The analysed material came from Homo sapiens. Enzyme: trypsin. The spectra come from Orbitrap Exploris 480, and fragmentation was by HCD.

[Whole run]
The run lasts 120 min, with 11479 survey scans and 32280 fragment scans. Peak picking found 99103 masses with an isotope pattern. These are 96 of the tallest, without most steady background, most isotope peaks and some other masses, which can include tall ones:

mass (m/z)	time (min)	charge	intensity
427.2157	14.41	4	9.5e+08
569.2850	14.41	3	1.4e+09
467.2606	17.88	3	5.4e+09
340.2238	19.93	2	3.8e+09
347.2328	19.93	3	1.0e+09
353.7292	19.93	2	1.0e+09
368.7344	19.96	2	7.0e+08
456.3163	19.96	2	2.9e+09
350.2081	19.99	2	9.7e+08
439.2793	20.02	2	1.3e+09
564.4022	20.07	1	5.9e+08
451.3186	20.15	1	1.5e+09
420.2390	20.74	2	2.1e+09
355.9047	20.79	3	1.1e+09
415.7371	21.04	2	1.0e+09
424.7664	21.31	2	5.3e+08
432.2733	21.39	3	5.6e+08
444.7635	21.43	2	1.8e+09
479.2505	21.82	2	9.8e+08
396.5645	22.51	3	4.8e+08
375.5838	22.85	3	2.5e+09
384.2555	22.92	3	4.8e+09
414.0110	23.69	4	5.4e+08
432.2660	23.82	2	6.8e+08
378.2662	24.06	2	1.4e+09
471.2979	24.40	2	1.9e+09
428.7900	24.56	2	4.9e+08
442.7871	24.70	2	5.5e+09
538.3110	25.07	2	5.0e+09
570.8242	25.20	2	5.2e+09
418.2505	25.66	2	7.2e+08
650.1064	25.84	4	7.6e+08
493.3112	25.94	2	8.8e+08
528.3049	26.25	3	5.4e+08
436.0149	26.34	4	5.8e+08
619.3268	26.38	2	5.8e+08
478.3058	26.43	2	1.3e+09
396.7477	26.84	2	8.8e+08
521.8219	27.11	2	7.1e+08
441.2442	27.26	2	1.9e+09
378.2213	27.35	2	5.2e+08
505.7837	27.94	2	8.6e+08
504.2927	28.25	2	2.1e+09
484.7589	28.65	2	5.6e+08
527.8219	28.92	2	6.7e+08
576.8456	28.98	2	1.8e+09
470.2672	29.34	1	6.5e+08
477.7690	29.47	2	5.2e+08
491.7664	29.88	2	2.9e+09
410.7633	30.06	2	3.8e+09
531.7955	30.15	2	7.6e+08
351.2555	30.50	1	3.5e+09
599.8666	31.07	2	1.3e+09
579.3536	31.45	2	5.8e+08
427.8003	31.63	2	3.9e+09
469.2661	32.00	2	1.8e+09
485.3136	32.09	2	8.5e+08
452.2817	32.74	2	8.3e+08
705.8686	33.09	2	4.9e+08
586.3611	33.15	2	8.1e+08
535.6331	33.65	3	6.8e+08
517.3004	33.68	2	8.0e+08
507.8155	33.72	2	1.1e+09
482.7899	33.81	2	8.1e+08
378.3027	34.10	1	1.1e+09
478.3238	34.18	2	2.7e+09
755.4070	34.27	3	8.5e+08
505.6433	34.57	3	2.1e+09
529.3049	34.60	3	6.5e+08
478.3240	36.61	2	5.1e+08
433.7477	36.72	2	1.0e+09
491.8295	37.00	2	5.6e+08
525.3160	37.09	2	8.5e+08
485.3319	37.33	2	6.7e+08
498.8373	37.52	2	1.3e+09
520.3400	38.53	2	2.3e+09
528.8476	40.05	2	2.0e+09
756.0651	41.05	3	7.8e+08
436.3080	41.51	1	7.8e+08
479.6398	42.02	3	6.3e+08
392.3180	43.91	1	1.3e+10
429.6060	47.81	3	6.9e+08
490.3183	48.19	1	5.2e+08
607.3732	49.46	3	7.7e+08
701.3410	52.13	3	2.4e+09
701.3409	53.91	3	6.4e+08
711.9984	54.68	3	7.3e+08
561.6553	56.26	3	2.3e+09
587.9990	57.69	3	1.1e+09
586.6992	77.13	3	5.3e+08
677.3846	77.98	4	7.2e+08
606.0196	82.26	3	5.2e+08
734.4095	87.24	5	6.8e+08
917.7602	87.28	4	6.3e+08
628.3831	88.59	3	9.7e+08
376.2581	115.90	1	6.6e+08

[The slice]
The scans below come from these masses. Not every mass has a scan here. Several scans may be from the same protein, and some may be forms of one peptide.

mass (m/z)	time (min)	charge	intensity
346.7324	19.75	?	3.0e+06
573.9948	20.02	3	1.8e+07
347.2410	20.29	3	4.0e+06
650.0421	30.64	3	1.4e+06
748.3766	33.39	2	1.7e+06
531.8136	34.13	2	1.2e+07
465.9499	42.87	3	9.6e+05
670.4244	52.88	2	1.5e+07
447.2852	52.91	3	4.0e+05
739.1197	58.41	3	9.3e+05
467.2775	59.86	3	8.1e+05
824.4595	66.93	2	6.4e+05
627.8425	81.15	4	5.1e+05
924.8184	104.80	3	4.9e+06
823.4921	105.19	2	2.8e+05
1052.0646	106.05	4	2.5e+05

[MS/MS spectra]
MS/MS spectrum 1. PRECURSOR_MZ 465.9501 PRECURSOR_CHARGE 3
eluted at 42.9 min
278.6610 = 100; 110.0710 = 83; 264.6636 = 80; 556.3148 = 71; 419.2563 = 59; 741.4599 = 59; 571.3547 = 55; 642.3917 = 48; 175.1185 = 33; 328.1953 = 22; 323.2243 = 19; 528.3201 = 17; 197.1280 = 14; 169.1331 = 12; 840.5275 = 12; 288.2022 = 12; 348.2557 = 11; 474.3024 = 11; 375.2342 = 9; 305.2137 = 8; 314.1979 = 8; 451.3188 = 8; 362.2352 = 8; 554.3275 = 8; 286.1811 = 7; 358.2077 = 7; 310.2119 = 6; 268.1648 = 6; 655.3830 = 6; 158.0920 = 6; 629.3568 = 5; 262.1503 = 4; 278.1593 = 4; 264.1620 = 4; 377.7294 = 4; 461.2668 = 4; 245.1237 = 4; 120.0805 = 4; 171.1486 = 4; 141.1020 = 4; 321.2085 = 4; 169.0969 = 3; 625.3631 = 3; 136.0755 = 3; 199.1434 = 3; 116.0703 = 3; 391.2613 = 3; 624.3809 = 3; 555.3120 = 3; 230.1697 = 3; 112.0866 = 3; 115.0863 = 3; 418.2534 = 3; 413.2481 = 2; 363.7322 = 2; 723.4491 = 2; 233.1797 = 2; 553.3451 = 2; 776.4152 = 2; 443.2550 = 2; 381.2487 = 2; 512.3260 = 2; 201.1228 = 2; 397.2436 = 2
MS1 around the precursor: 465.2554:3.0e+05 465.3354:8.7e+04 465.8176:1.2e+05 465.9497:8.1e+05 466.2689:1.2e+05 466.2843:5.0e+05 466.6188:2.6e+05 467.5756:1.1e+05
Marked peaks: y1 (175.1185); y2 (262.1503); y3 (375.2342); y4 (474.3024); y5 (571.3547); y5++ (286.1811); y6 (642.3917); y7 (741.4599); y8 (840.5275); b1 (362.2352); b2 (419.2563); b3 (556.3148); b3++ (278.6610); b4 (655.3830); b4++ (328.1953); b5++ (377.7294); b6++ (413.2481); y1-NH3 (158.0920); y2-NH3 (245.1237); y3-NH3 (358.2077); y5-H2O (553.3451); y5-NH3 (554.3275); y6-H2O (624.3809); y6-NH3 (625.3631); y7-H2O (723.4491); a2 (391.2613); a3 (528.3201); AP-CO internal (141.1020); AP internal (169.0969); PV-CO internal (169.1331); VV-CO internal (171.1486); PV internal (197.1280); VV internal (199.1434); LS internal (201.1228); VAP internal (268.1648); PVL internal (310.2119); APVL internal (381.2487); PVLS internal (397.2436); immonium H (110.0710); immonium R-NH3 (112.0866); cleaved tag (305.2137)
Assignment: [TMTpro]-GGHVVAPVLSR, probability 99%
Protein: Glutathione hydrolase 5 proenzyme (GGT5, P36269)

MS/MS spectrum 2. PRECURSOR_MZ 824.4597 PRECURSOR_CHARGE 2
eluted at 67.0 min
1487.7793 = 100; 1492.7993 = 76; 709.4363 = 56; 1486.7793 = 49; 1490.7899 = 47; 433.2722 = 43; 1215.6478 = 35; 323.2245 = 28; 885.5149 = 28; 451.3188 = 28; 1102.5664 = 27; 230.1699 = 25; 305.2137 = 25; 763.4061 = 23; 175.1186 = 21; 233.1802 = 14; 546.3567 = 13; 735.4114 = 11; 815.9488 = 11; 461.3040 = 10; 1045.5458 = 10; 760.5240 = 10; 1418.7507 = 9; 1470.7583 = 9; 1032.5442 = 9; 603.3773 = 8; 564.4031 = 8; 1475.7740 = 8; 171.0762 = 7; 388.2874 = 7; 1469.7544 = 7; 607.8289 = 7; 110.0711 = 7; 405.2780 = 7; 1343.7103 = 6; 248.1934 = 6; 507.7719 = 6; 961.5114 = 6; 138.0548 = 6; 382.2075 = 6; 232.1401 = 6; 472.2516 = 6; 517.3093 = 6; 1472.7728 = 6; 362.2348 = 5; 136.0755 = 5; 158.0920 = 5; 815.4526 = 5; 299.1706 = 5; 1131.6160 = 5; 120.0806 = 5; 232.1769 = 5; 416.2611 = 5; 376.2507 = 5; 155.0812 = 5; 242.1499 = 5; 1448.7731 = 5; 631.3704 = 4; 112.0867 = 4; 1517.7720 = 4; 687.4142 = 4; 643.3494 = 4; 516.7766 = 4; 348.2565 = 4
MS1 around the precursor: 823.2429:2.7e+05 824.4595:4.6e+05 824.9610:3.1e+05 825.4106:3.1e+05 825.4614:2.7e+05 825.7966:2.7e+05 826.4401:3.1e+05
Marked peaks: y1 (175.1186); y2 (232.1401); y4 (416.2611); y5 (517.3093); y7 (687.4142); y9 (885.5149); y10 (1045.5458); y11 (1102.5664); y12 (1215.6478); b1 (433.2722); b2 (546.3567); b3 (603.3773); b4 (763.4061); b6 (961.5114); b7 (1032.5442); b8 (1131.6160); y1-NH3 (158.0920); a1 (405.2780); a4 (735.4114); parent-H2O++ (815.4526); parent-NH3++ (815.9488); AIG internal (242.1499); immonium R-NH3 (112.0867); cleaved tag (305.2137)
Assignment: [TMTpro]-QLGC[Carbamidomethyl]PTAVTAIGR, probability 99%
Protein: Scavenger receptor cysteine-rich type 1 protein M130 (CD163, Q86VB7)

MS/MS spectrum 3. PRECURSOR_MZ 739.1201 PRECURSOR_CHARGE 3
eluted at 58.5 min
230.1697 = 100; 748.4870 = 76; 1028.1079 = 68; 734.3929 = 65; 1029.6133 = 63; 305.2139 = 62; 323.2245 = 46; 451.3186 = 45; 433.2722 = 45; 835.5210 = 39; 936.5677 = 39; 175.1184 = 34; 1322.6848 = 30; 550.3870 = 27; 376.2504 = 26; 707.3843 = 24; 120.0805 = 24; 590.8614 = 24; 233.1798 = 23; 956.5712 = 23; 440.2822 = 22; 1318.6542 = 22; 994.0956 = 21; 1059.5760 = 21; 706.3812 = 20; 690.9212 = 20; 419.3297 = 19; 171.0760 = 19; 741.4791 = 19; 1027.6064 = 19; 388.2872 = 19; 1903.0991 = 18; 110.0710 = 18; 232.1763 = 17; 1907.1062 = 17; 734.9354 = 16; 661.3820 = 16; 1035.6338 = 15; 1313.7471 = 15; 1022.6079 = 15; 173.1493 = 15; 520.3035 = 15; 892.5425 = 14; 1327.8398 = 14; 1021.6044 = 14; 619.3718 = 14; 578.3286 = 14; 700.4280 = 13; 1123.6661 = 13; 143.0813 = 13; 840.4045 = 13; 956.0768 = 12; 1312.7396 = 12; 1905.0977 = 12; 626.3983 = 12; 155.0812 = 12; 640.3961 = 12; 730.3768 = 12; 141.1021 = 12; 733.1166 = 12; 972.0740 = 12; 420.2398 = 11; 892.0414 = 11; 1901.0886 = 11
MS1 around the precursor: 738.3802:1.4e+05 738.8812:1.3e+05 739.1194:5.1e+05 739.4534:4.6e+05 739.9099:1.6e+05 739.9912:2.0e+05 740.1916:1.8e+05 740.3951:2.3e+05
Marked peaks: no ion series assigned
Assignment: no confident match

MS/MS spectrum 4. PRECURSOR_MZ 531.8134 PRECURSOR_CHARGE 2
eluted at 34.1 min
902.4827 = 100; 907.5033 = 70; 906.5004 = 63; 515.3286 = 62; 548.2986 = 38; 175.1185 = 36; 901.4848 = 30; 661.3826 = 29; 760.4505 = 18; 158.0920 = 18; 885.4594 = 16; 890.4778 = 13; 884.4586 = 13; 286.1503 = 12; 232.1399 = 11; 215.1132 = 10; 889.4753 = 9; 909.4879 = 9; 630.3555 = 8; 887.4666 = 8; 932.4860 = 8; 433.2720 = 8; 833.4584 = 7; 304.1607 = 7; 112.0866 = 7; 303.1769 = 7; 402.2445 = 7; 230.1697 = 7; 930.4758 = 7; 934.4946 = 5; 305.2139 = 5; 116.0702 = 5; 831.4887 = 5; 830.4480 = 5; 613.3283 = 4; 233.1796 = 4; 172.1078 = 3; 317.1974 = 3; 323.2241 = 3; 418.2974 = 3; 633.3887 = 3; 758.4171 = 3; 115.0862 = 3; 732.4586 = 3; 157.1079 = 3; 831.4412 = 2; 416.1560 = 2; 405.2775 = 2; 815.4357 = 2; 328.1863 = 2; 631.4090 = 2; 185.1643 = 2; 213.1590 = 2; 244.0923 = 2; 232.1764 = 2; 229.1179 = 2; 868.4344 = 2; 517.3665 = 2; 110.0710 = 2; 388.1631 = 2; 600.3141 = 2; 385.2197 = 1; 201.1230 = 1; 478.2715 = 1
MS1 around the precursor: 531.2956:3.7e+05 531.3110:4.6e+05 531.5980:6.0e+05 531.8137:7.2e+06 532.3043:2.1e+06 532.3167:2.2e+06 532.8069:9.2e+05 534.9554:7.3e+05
Marked peaks: y1 (175.1185); y2 (232.1399); y3 (303.1769); y4 (402.2445); y5 (515.3286); y6 (630.3555); b1 (433.2720); b2 (548.2986); b3 (661.3826); b4 (760.4505); b5 (831.4887); y1-H2O (157.1079); y1-NH3 (158.0920); y2-NH3 (215.1132); y3-NH3 (286.1503); y4-NH3 (385.2197); y6-NH3 (613.3283); a1 (405.2775); a3 (633.3887); a4 (732.4586); DIV internal (328.1863); immonium R-NH3 (112.0866); cleaved tag (305.2139)
Assignment: [TMTpro]-QDIVAGR, probability 99%
Protein: Protein 4.1 (EPB41, P11171)

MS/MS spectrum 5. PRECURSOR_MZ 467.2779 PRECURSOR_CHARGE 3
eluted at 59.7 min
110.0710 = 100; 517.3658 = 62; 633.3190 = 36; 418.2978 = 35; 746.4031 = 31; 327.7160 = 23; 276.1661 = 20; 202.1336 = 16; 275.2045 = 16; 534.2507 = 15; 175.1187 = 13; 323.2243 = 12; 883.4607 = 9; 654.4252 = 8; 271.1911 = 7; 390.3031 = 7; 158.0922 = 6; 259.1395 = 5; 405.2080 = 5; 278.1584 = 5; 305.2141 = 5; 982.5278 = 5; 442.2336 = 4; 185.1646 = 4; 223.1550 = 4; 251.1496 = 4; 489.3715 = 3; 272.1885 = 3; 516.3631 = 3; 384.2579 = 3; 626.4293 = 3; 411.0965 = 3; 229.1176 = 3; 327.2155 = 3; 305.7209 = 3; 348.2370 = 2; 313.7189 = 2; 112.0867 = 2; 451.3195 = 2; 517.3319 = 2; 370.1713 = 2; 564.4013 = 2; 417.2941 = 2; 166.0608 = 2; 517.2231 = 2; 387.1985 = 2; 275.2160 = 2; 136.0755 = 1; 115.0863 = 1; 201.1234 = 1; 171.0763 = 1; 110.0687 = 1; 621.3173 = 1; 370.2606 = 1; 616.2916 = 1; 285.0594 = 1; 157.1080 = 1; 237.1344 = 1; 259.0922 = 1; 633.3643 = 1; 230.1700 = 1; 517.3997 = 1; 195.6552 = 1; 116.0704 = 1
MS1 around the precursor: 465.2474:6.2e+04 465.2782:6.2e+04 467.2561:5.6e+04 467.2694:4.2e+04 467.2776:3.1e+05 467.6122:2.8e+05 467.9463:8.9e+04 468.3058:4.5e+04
Marked peaks: y1 (175.1187); y2 (276.1661); y3 (405.2080); y4 (534.2507); y5 (633.3190); y6 (746.4031); y7 (883.4607); y7++ (442.2336); y8 (982.5278); b1 (418.2978); b2 (517.3658); b3 (654.4252); b3++ (327.7160); b4++ (384.2579); y1-H2O (157.1080); y1-NH3 (158.0922); y2-NH3 (259.1395); y3-H2O (387.1985); y4-NH3 (517.2231); y5-NH3 (616.2916); a1 (390.3031); a2 (489.3715); a3 (626.4293); VE-CO internal (201.1234); HL-CO internal (223.1550); VE internal (229.1176); VH internal (237.1344); HL internal (251.1496); EE internal (259.0922); immonium H (110.0710); immonium R-NH3 (112.0867); cleaved tag (305.2141)
Assignment: [TMTpro]-IVHLVEETR, probability 99%
Protein: Inactive carboxypeptidase-like protein X2 (CPXM2, Q8N436)

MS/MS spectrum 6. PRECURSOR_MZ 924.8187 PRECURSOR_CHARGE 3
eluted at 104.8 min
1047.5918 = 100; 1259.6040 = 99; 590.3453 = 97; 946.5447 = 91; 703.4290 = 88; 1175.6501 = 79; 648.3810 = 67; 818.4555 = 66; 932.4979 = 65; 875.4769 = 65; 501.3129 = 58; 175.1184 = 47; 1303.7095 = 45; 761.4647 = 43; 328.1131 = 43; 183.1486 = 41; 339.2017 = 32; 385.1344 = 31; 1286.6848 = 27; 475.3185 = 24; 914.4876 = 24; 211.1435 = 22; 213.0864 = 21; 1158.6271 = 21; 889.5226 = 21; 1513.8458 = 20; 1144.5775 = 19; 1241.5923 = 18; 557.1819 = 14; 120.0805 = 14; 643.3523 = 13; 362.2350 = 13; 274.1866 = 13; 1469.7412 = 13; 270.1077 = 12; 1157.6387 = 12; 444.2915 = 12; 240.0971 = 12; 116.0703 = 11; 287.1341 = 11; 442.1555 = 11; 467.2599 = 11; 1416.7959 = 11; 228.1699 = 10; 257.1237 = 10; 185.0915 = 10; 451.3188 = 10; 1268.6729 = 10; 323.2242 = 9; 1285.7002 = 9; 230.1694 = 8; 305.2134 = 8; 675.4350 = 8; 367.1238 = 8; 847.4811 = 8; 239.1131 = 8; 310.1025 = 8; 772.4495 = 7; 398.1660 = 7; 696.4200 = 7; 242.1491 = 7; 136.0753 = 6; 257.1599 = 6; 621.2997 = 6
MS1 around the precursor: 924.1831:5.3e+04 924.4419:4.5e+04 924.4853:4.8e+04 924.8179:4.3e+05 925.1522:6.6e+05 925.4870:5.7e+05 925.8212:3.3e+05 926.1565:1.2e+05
Marked peaks: y1 (175.1184); y2 (274.1866); y4 (444.2915); y5 (501.3129); y6 (648.3810); y7 (761.4647); y8 (889.5226); y9 (946.5447); y10 (1047.5918); y11 (1175.6501); y12 (1303.7095); y13 (1416.7959); y14 (1513.8458); b1 (362.2350); b2 (475.3185); b3 (590.3453); b4 (703.4290); b5 (818.4555); b6 (875.4769); b7 (932.4979); b9 (1144.5775); b10 (1259.6040); b12 (1469.7412); y2-NH3 (257.1599); y11-H2O (1157.6387); y11-NH3 (1158.6271); y12-H2O (1285.7002); y12-NH3 (1286.6848); y12-H2O++ (643.3523); b7-H2O (914.4876); b10-H2O (1241.5923); a4 (675.4350); a6 (847.4811); PL-CO internal (183.1486); PD-CO internal (185.0915); PL internal (211.1435); PD internal (213.0864); LQ internal (242.1491); QQ internal (257.1237); GPD internal (270.1077); QTG internal (287.1341); PDD internal (328.1131); PLQ internal (339.2017); GPDD internal (385.1344); PLQQ internal (467.2599); immonium F (120.0805); cleaved tag (305.2134)
Assignment: [TMTpro]-GLDLN[Deamidated]GGPDDPLQQTGQLFGGLVR, probability 99%
Protein: Band 3 anion transport protein (SLC4A1, P02730)

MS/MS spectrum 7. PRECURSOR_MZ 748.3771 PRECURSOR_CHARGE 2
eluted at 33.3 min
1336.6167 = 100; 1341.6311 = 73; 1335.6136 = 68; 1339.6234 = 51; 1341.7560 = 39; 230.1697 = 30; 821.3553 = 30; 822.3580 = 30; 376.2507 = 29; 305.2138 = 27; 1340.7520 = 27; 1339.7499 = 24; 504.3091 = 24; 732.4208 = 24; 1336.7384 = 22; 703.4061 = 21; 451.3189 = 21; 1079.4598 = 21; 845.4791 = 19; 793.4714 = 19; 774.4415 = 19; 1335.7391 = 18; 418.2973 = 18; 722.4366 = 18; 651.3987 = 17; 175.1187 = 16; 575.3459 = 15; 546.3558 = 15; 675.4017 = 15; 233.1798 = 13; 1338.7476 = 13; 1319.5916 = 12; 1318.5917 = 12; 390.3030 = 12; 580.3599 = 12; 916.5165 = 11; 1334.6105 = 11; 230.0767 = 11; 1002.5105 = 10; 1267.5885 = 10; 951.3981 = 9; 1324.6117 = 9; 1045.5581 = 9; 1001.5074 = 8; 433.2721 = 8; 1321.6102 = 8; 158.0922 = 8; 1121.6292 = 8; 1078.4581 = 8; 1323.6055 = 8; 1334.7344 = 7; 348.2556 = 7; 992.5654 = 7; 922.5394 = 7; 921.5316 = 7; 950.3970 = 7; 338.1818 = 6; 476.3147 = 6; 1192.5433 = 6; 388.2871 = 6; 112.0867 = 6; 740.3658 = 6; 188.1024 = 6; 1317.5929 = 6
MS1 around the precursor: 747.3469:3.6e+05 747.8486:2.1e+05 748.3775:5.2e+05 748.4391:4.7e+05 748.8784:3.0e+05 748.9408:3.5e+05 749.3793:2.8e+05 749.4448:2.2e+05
Marked peaks: y1 (175.1187); y8 (821.3553); y9 (950.3970); y10 (1078.4581); b1 (418.2973); b2 (546.3558); b3 (675.4017); b4 (732.4208); y1-NH3 (158.0922); a1 (390.3030); immonium R-NH3 (112.0867); cleaved tag (305.2138); y8 13C (822.3580)
Assignment: [TMTpro]-LQEGPTSC[Carbamidomethyl]SGR, probability 90%
Protein: Scavenger receptor cysteine-rich type 1 protein M130 (CD163, Q86VB7)
Likely co-fragmented peptide: [TMTpro]-AQAQAAAEK[TMTpro] [z=2] - y1 (451.3189); b2 (504.3091); b3 (575.3459); y2 (580.3599); y3 (651.3987); b4 (703.4061); y4 (722.4366); b5 (774.4415); y5 (793.4714); b6 (845.4791); b7 (916.5165); y6 (921.5316); y7 (992.5654); b8 (1045.5581)

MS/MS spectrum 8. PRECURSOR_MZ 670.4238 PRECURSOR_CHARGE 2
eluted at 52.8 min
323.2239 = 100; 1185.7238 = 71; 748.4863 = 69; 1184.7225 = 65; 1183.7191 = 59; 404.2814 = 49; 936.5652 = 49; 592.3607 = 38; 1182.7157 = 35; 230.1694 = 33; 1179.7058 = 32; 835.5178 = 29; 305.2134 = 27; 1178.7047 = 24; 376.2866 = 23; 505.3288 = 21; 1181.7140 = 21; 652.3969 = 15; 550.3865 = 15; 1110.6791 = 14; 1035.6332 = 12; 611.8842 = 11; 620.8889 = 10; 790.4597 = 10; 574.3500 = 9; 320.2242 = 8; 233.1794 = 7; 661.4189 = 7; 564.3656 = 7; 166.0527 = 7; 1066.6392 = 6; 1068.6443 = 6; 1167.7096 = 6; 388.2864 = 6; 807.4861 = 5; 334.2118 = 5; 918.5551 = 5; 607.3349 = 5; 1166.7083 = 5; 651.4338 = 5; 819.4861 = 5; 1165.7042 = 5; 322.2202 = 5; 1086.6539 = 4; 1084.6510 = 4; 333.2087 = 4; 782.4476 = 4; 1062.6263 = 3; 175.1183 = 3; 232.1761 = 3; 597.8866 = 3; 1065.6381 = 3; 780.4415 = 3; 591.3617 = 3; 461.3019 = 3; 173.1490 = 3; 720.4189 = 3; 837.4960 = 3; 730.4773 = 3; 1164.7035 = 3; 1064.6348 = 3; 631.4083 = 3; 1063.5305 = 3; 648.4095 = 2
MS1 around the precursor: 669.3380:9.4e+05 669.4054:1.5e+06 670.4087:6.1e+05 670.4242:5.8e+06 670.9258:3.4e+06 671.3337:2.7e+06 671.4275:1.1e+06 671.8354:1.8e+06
Marked peaks: y2 (550.3865); y3 (651.4338); y4 (748.4863); y5 (835.5178); y6 (936.5652); b1 (404.2814); b2 (505.3288); b3 (592.3607); b5 (790.4597); b6++ (611.8842); y4-H2O (730.4773); y6-H2O (918.5551); b3-H2O (574.3500); a1 (376.2866); a3 (564.3656); parent-H2O++ (661.4189); PTK[TMTpro] internal (631.4083); cleaved tag (305.2134)
Assignment: [TMTpro]-VTSPTK[TMTpro]V, probability 98%
Protein: Caldesmon (CALD1, Q05682)

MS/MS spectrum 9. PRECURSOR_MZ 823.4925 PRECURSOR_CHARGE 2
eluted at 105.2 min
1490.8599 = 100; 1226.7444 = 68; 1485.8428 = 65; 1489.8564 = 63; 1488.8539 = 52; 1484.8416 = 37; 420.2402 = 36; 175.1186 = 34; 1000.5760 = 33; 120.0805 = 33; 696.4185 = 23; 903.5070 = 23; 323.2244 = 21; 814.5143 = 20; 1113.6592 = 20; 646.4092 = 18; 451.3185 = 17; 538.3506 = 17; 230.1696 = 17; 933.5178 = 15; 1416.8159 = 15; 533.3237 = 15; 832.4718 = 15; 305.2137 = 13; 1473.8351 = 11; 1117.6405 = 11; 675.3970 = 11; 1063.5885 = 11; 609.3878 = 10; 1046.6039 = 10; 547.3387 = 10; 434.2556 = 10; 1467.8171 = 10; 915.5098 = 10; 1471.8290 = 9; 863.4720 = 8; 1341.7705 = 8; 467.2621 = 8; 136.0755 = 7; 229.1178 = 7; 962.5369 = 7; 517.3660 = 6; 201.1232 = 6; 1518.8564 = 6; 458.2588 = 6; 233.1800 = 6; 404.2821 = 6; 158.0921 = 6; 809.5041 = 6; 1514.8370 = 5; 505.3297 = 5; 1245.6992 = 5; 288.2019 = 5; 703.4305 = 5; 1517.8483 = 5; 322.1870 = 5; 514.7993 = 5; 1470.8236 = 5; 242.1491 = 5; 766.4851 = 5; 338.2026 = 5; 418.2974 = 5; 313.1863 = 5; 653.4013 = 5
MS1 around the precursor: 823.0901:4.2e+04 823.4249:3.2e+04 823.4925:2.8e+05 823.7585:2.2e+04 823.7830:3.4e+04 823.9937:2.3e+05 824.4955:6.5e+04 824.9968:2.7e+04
Marked peaks: y1 (175.1186); y2 (288.2019); y7 (814.5143); y9 (1000.5760); y10 (1113.6592); y11 (1226.7444); b1 (420.2402); b2 (533.3237); b3 (646.4092); b4 (703.4305); b5 (832.4718); b6 (933.5178); b7 (1046.6039); b8 (1117.6405); b9 (1245.6992); y1-NH3 (158.0921); b6-H2O (915.5098); a2 (505.3297); LAQ internal (313.1863); cleaved tag (305.2137)
Assignment: [TMTpro]-DLLGETLAQLIR, probability 99%
Protein: Glutathione hydrolase 5 proenzyme (GGT5, P36269)

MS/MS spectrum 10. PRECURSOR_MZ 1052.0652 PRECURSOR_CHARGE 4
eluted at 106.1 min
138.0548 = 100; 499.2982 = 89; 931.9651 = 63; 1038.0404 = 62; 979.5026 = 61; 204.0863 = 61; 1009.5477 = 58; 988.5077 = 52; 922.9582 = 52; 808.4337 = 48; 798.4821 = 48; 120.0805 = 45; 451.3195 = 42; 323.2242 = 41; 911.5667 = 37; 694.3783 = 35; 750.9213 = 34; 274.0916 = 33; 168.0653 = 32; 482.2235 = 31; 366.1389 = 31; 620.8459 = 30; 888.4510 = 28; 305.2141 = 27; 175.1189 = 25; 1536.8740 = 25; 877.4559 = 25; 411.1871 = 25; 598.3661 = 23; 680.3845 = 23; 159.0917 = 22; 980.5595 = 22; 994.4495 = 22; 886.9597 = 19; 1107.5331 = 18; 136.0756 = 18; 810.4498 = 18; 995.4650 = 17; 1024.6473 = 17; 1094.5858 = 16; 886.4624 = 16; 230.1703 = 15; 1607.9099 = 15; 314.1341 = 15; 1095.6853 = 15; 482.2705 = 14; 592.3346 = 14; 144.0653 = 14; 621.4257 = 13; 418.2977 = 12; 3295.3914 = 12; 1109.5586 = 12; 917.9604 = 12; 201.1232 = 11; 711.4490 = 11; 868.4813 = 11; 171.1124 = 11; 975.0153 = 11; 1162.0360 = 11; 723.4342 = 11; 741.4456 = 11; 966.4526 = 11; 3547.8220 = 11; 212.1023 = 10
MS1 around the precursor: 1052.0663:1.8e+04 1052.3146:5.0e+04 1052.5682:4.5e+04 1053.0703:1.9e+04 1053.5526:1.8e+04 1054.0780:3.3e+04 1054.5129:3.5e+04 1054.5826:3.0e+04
Marked peaks: y1 (175.1189); y4 (499.2982); y5 (598.3661); y6 (711.4490); y7 (798.4821); y8 (911.5667); y9 (1024.6473); y10 (1095.6853); y14 (1536.8740); y15 (1607.9099); y19++ (1009.5477); b8++ (592.3346); b9++ (620.8459); b10++ (694.3783); b11++ (750.9213); b12++ (808.4337); b13++ (888.4510); b14++ (931.9651); b15++ (988.5077); b16++ (1038.0404); b17++ (1094.5858); y4-NH3 (482.2705); b14-H2O++ (922.9582); b15-H2O++ (979.5026); SL internal (201.1232); PTD internal (314.1341); PPTD internal (411.1871); PPTDA internal (482.2235); immonium F (120.0805); cleaved tag (305.2141)
Assignment: [TMTpro]-GELLHSLEGFLDC[Carbamidomethyl]SLVLPPTDAPSEQALLSLVPVQR, probability 99%
Protein: Band 3 anion transport protein (SLC4A1, P02730)

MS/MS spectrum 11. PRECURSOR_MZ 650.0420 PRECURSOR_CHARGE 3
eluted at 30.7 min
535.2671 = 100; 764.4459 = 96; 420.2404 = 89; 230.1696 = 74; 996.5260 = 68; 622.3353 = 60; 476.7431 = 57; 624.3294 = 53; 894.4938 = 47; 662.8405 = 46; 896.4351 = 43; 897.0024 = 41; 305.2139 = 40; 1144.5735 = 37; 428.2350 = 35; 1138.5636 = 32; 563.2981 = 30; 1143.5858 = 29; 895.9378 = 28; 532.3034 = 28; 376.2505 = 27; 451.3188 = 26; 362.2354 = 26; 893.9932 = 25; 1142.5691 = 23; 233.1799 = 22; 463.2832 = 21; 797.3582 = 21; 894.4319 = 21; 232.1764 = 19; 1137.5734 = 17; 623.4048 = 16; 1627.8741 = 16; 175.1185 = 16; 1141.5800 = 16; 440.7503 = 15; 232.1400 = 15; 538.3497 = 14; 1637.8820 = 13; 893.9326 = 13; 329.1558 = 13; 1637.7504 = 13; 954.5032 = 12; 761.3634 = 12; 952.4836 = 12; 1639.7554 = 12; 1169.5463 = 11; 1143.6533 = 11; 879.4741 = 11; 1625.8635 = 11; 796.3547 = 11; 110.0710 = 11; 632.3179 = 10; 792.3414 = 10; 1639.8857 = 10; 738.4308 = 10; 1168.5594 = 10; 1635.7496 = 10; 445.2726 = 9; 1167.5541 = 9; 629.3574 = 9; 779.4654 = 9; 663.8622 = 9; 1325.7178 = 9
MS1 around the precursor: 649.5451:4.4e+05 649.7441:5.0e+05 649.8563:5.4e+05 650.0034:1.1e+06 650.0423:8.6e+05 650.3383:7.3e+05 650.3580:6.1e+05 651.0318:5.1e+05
Marked peaks: y1 (451.3188); y3 (623.4048); y4 (738.4308); y6 (954.5032); b6 (1325.7178); cleaved tag (305.2139)
Assignment: [TMTpro]-K[TMTpro]QESEDTAK[TMTpro], probability 90%
Protein: Tyrosine-protein phosphatase non-receptor type 6 (PTPN6, P29350)

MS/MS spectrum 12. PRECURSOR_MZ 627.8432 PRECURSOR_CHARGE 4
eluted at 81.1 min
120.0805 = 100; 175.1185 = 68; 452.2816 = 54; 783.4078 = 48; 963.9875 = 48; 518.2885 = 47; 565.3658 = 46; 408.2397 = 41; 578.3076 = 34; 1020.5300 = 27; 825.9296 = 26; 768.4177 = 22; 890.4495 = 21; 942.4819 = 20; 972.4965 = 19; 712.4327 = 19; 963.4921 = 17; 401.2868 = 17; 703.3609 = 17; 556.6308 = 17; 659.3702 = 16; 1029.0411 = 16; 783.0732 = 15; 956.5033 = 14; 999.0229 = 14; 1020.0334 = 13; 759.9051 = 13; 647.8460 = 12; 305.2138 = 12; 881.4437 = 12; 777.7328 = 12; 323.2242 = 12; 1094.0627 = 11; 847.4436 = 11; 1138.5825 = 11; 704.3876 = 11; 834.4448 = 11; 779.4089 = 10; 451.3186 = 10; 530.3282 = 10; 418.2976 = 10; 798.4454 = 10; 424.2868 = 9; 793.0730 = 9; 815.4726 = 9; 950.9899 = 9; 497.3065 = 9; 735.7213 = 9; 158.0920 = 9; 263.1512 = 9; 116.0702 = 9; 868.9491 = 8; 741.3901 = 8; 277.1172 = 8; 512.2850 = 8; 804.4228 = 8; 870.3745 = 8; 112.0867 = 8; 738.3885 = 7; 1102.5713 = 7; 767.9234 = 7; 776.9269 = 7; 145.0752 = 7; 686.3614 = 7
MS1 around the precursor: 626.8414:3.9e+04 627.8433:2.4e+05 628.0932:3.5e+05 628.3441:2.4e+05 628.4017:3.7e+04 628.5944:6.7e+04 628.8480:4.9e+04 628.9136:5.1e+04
Marked peaks: y1 (175.1185); y3 (401.2868); y4 (530.3282); y5 (659.3702); y6 (815.4726); y6++ (408.2397); y9++ (578.3076); y12++ (776.9269); y12+++ (518.2885); y13++ (834.4448); y13+++ (556.6308); y15++ (972.4965); y16++ (1029.0411); y16+++ (686.3614); b1 (452.2816); b2 (565.3658); b3 (712.4327); b5 (956.5033); b11++ (847.4436); b14+++ (703.3609); y1-NH3 (158.0920); y6-NH3 (798.4454); y9-NH3 (1138.5825); y10-NH3++ (647.8460); y11-NH3++ (704.3876); y12-H2O++ (767.9234); y12-NH3++ (768.4177); y13-NH3++ (825.9296); y14-NH3++ (890.4495); y15-H2O++ (963.4921); y15-NH3++ (963.9875); y16-H2O++ (1020.0334); y16-NH3++ (1020.5300); b15-NH3++ (1102.5713); a1 (424.2868); FE internal (277.1172); immonium R-NH3 (112.0867); immonium F (120.0805); cleaved tag (305.2138)
Assignment: [TMTpro]-FIFEDQIRPQDREELLR, probability 99%
Protein: Band 3 anion transport protein (SLC4A1, P02730)

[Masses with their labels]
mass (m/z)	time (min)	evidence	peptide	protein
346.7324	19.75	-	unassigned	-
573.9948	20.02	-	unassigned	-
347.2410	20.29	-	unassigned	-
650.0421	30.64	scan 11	[TMTpro]-K[TMTpro]QESEDTAK[TMTpro]	PTPN6
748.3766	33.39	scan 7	[TMTpro]-LQEGPTSC[Carbamidomethyl]SGR	CD163
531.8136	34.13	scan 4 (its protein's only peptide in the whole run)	[TMTpro]-QDIVAGR	EPB41 (rests on one peptide)
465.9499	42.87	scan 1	[TMTpro]-GGHVVAPVLSR	GGT5
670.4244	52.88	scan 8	[TMTpro]-VTSPTK[TMTpro]V	CALD1
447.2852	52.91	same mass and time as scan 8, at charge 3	[TMTpro]-VTSPTK[TMTpro]V	CALD1
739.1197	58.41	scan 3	unassigned	-
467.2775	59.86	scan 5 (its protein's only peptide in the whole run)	[TMTpro]-IVHLVEETR	CPXM2 (rests on one peptide)
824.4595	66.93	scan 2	[TMTpro]-QLGC[Carbamidomethyl]PTAVTAIGR	CD163
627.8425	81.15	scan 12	[TMTpro]-FIFEDQIRPQDREELLR	SLC4A1
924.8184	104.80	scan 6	[TMTpro]-GLDLN[Deamidated]GGPDDPLQQTGQLFGGLVR	SLC4A1
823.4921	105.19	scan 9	[TMTpro]-DLLGETLAQLIR	GGT5
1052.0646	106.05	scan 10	[TMTpro]-GELLHSLEGFLDC[Carbamidomethyl]SLVLPPTDAPSEQALLSLVPVQR	SLC4A1

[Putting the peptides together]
- Scans 1 and 9: 2 peptides of Glutathione hydrolase 5 proenzyme (GGT5, P36269). These scans cover residues 172-182 and 351-362 of its 586 residues.
- Scans 2 and 7: 2 peptides of Scavenger receptor cysteine-rich type 1 protein M130 (CD163, Q86VB7). These scans cover residues 306-318 and 931-941 of its 1156 residues.
- Scans 6, 10 and 12: 3 peptides of Band 3 anion transport protein (SLC4A1, P02730). These scans cover residues 139-155, 305-340 and 361-384 of its 911 residues.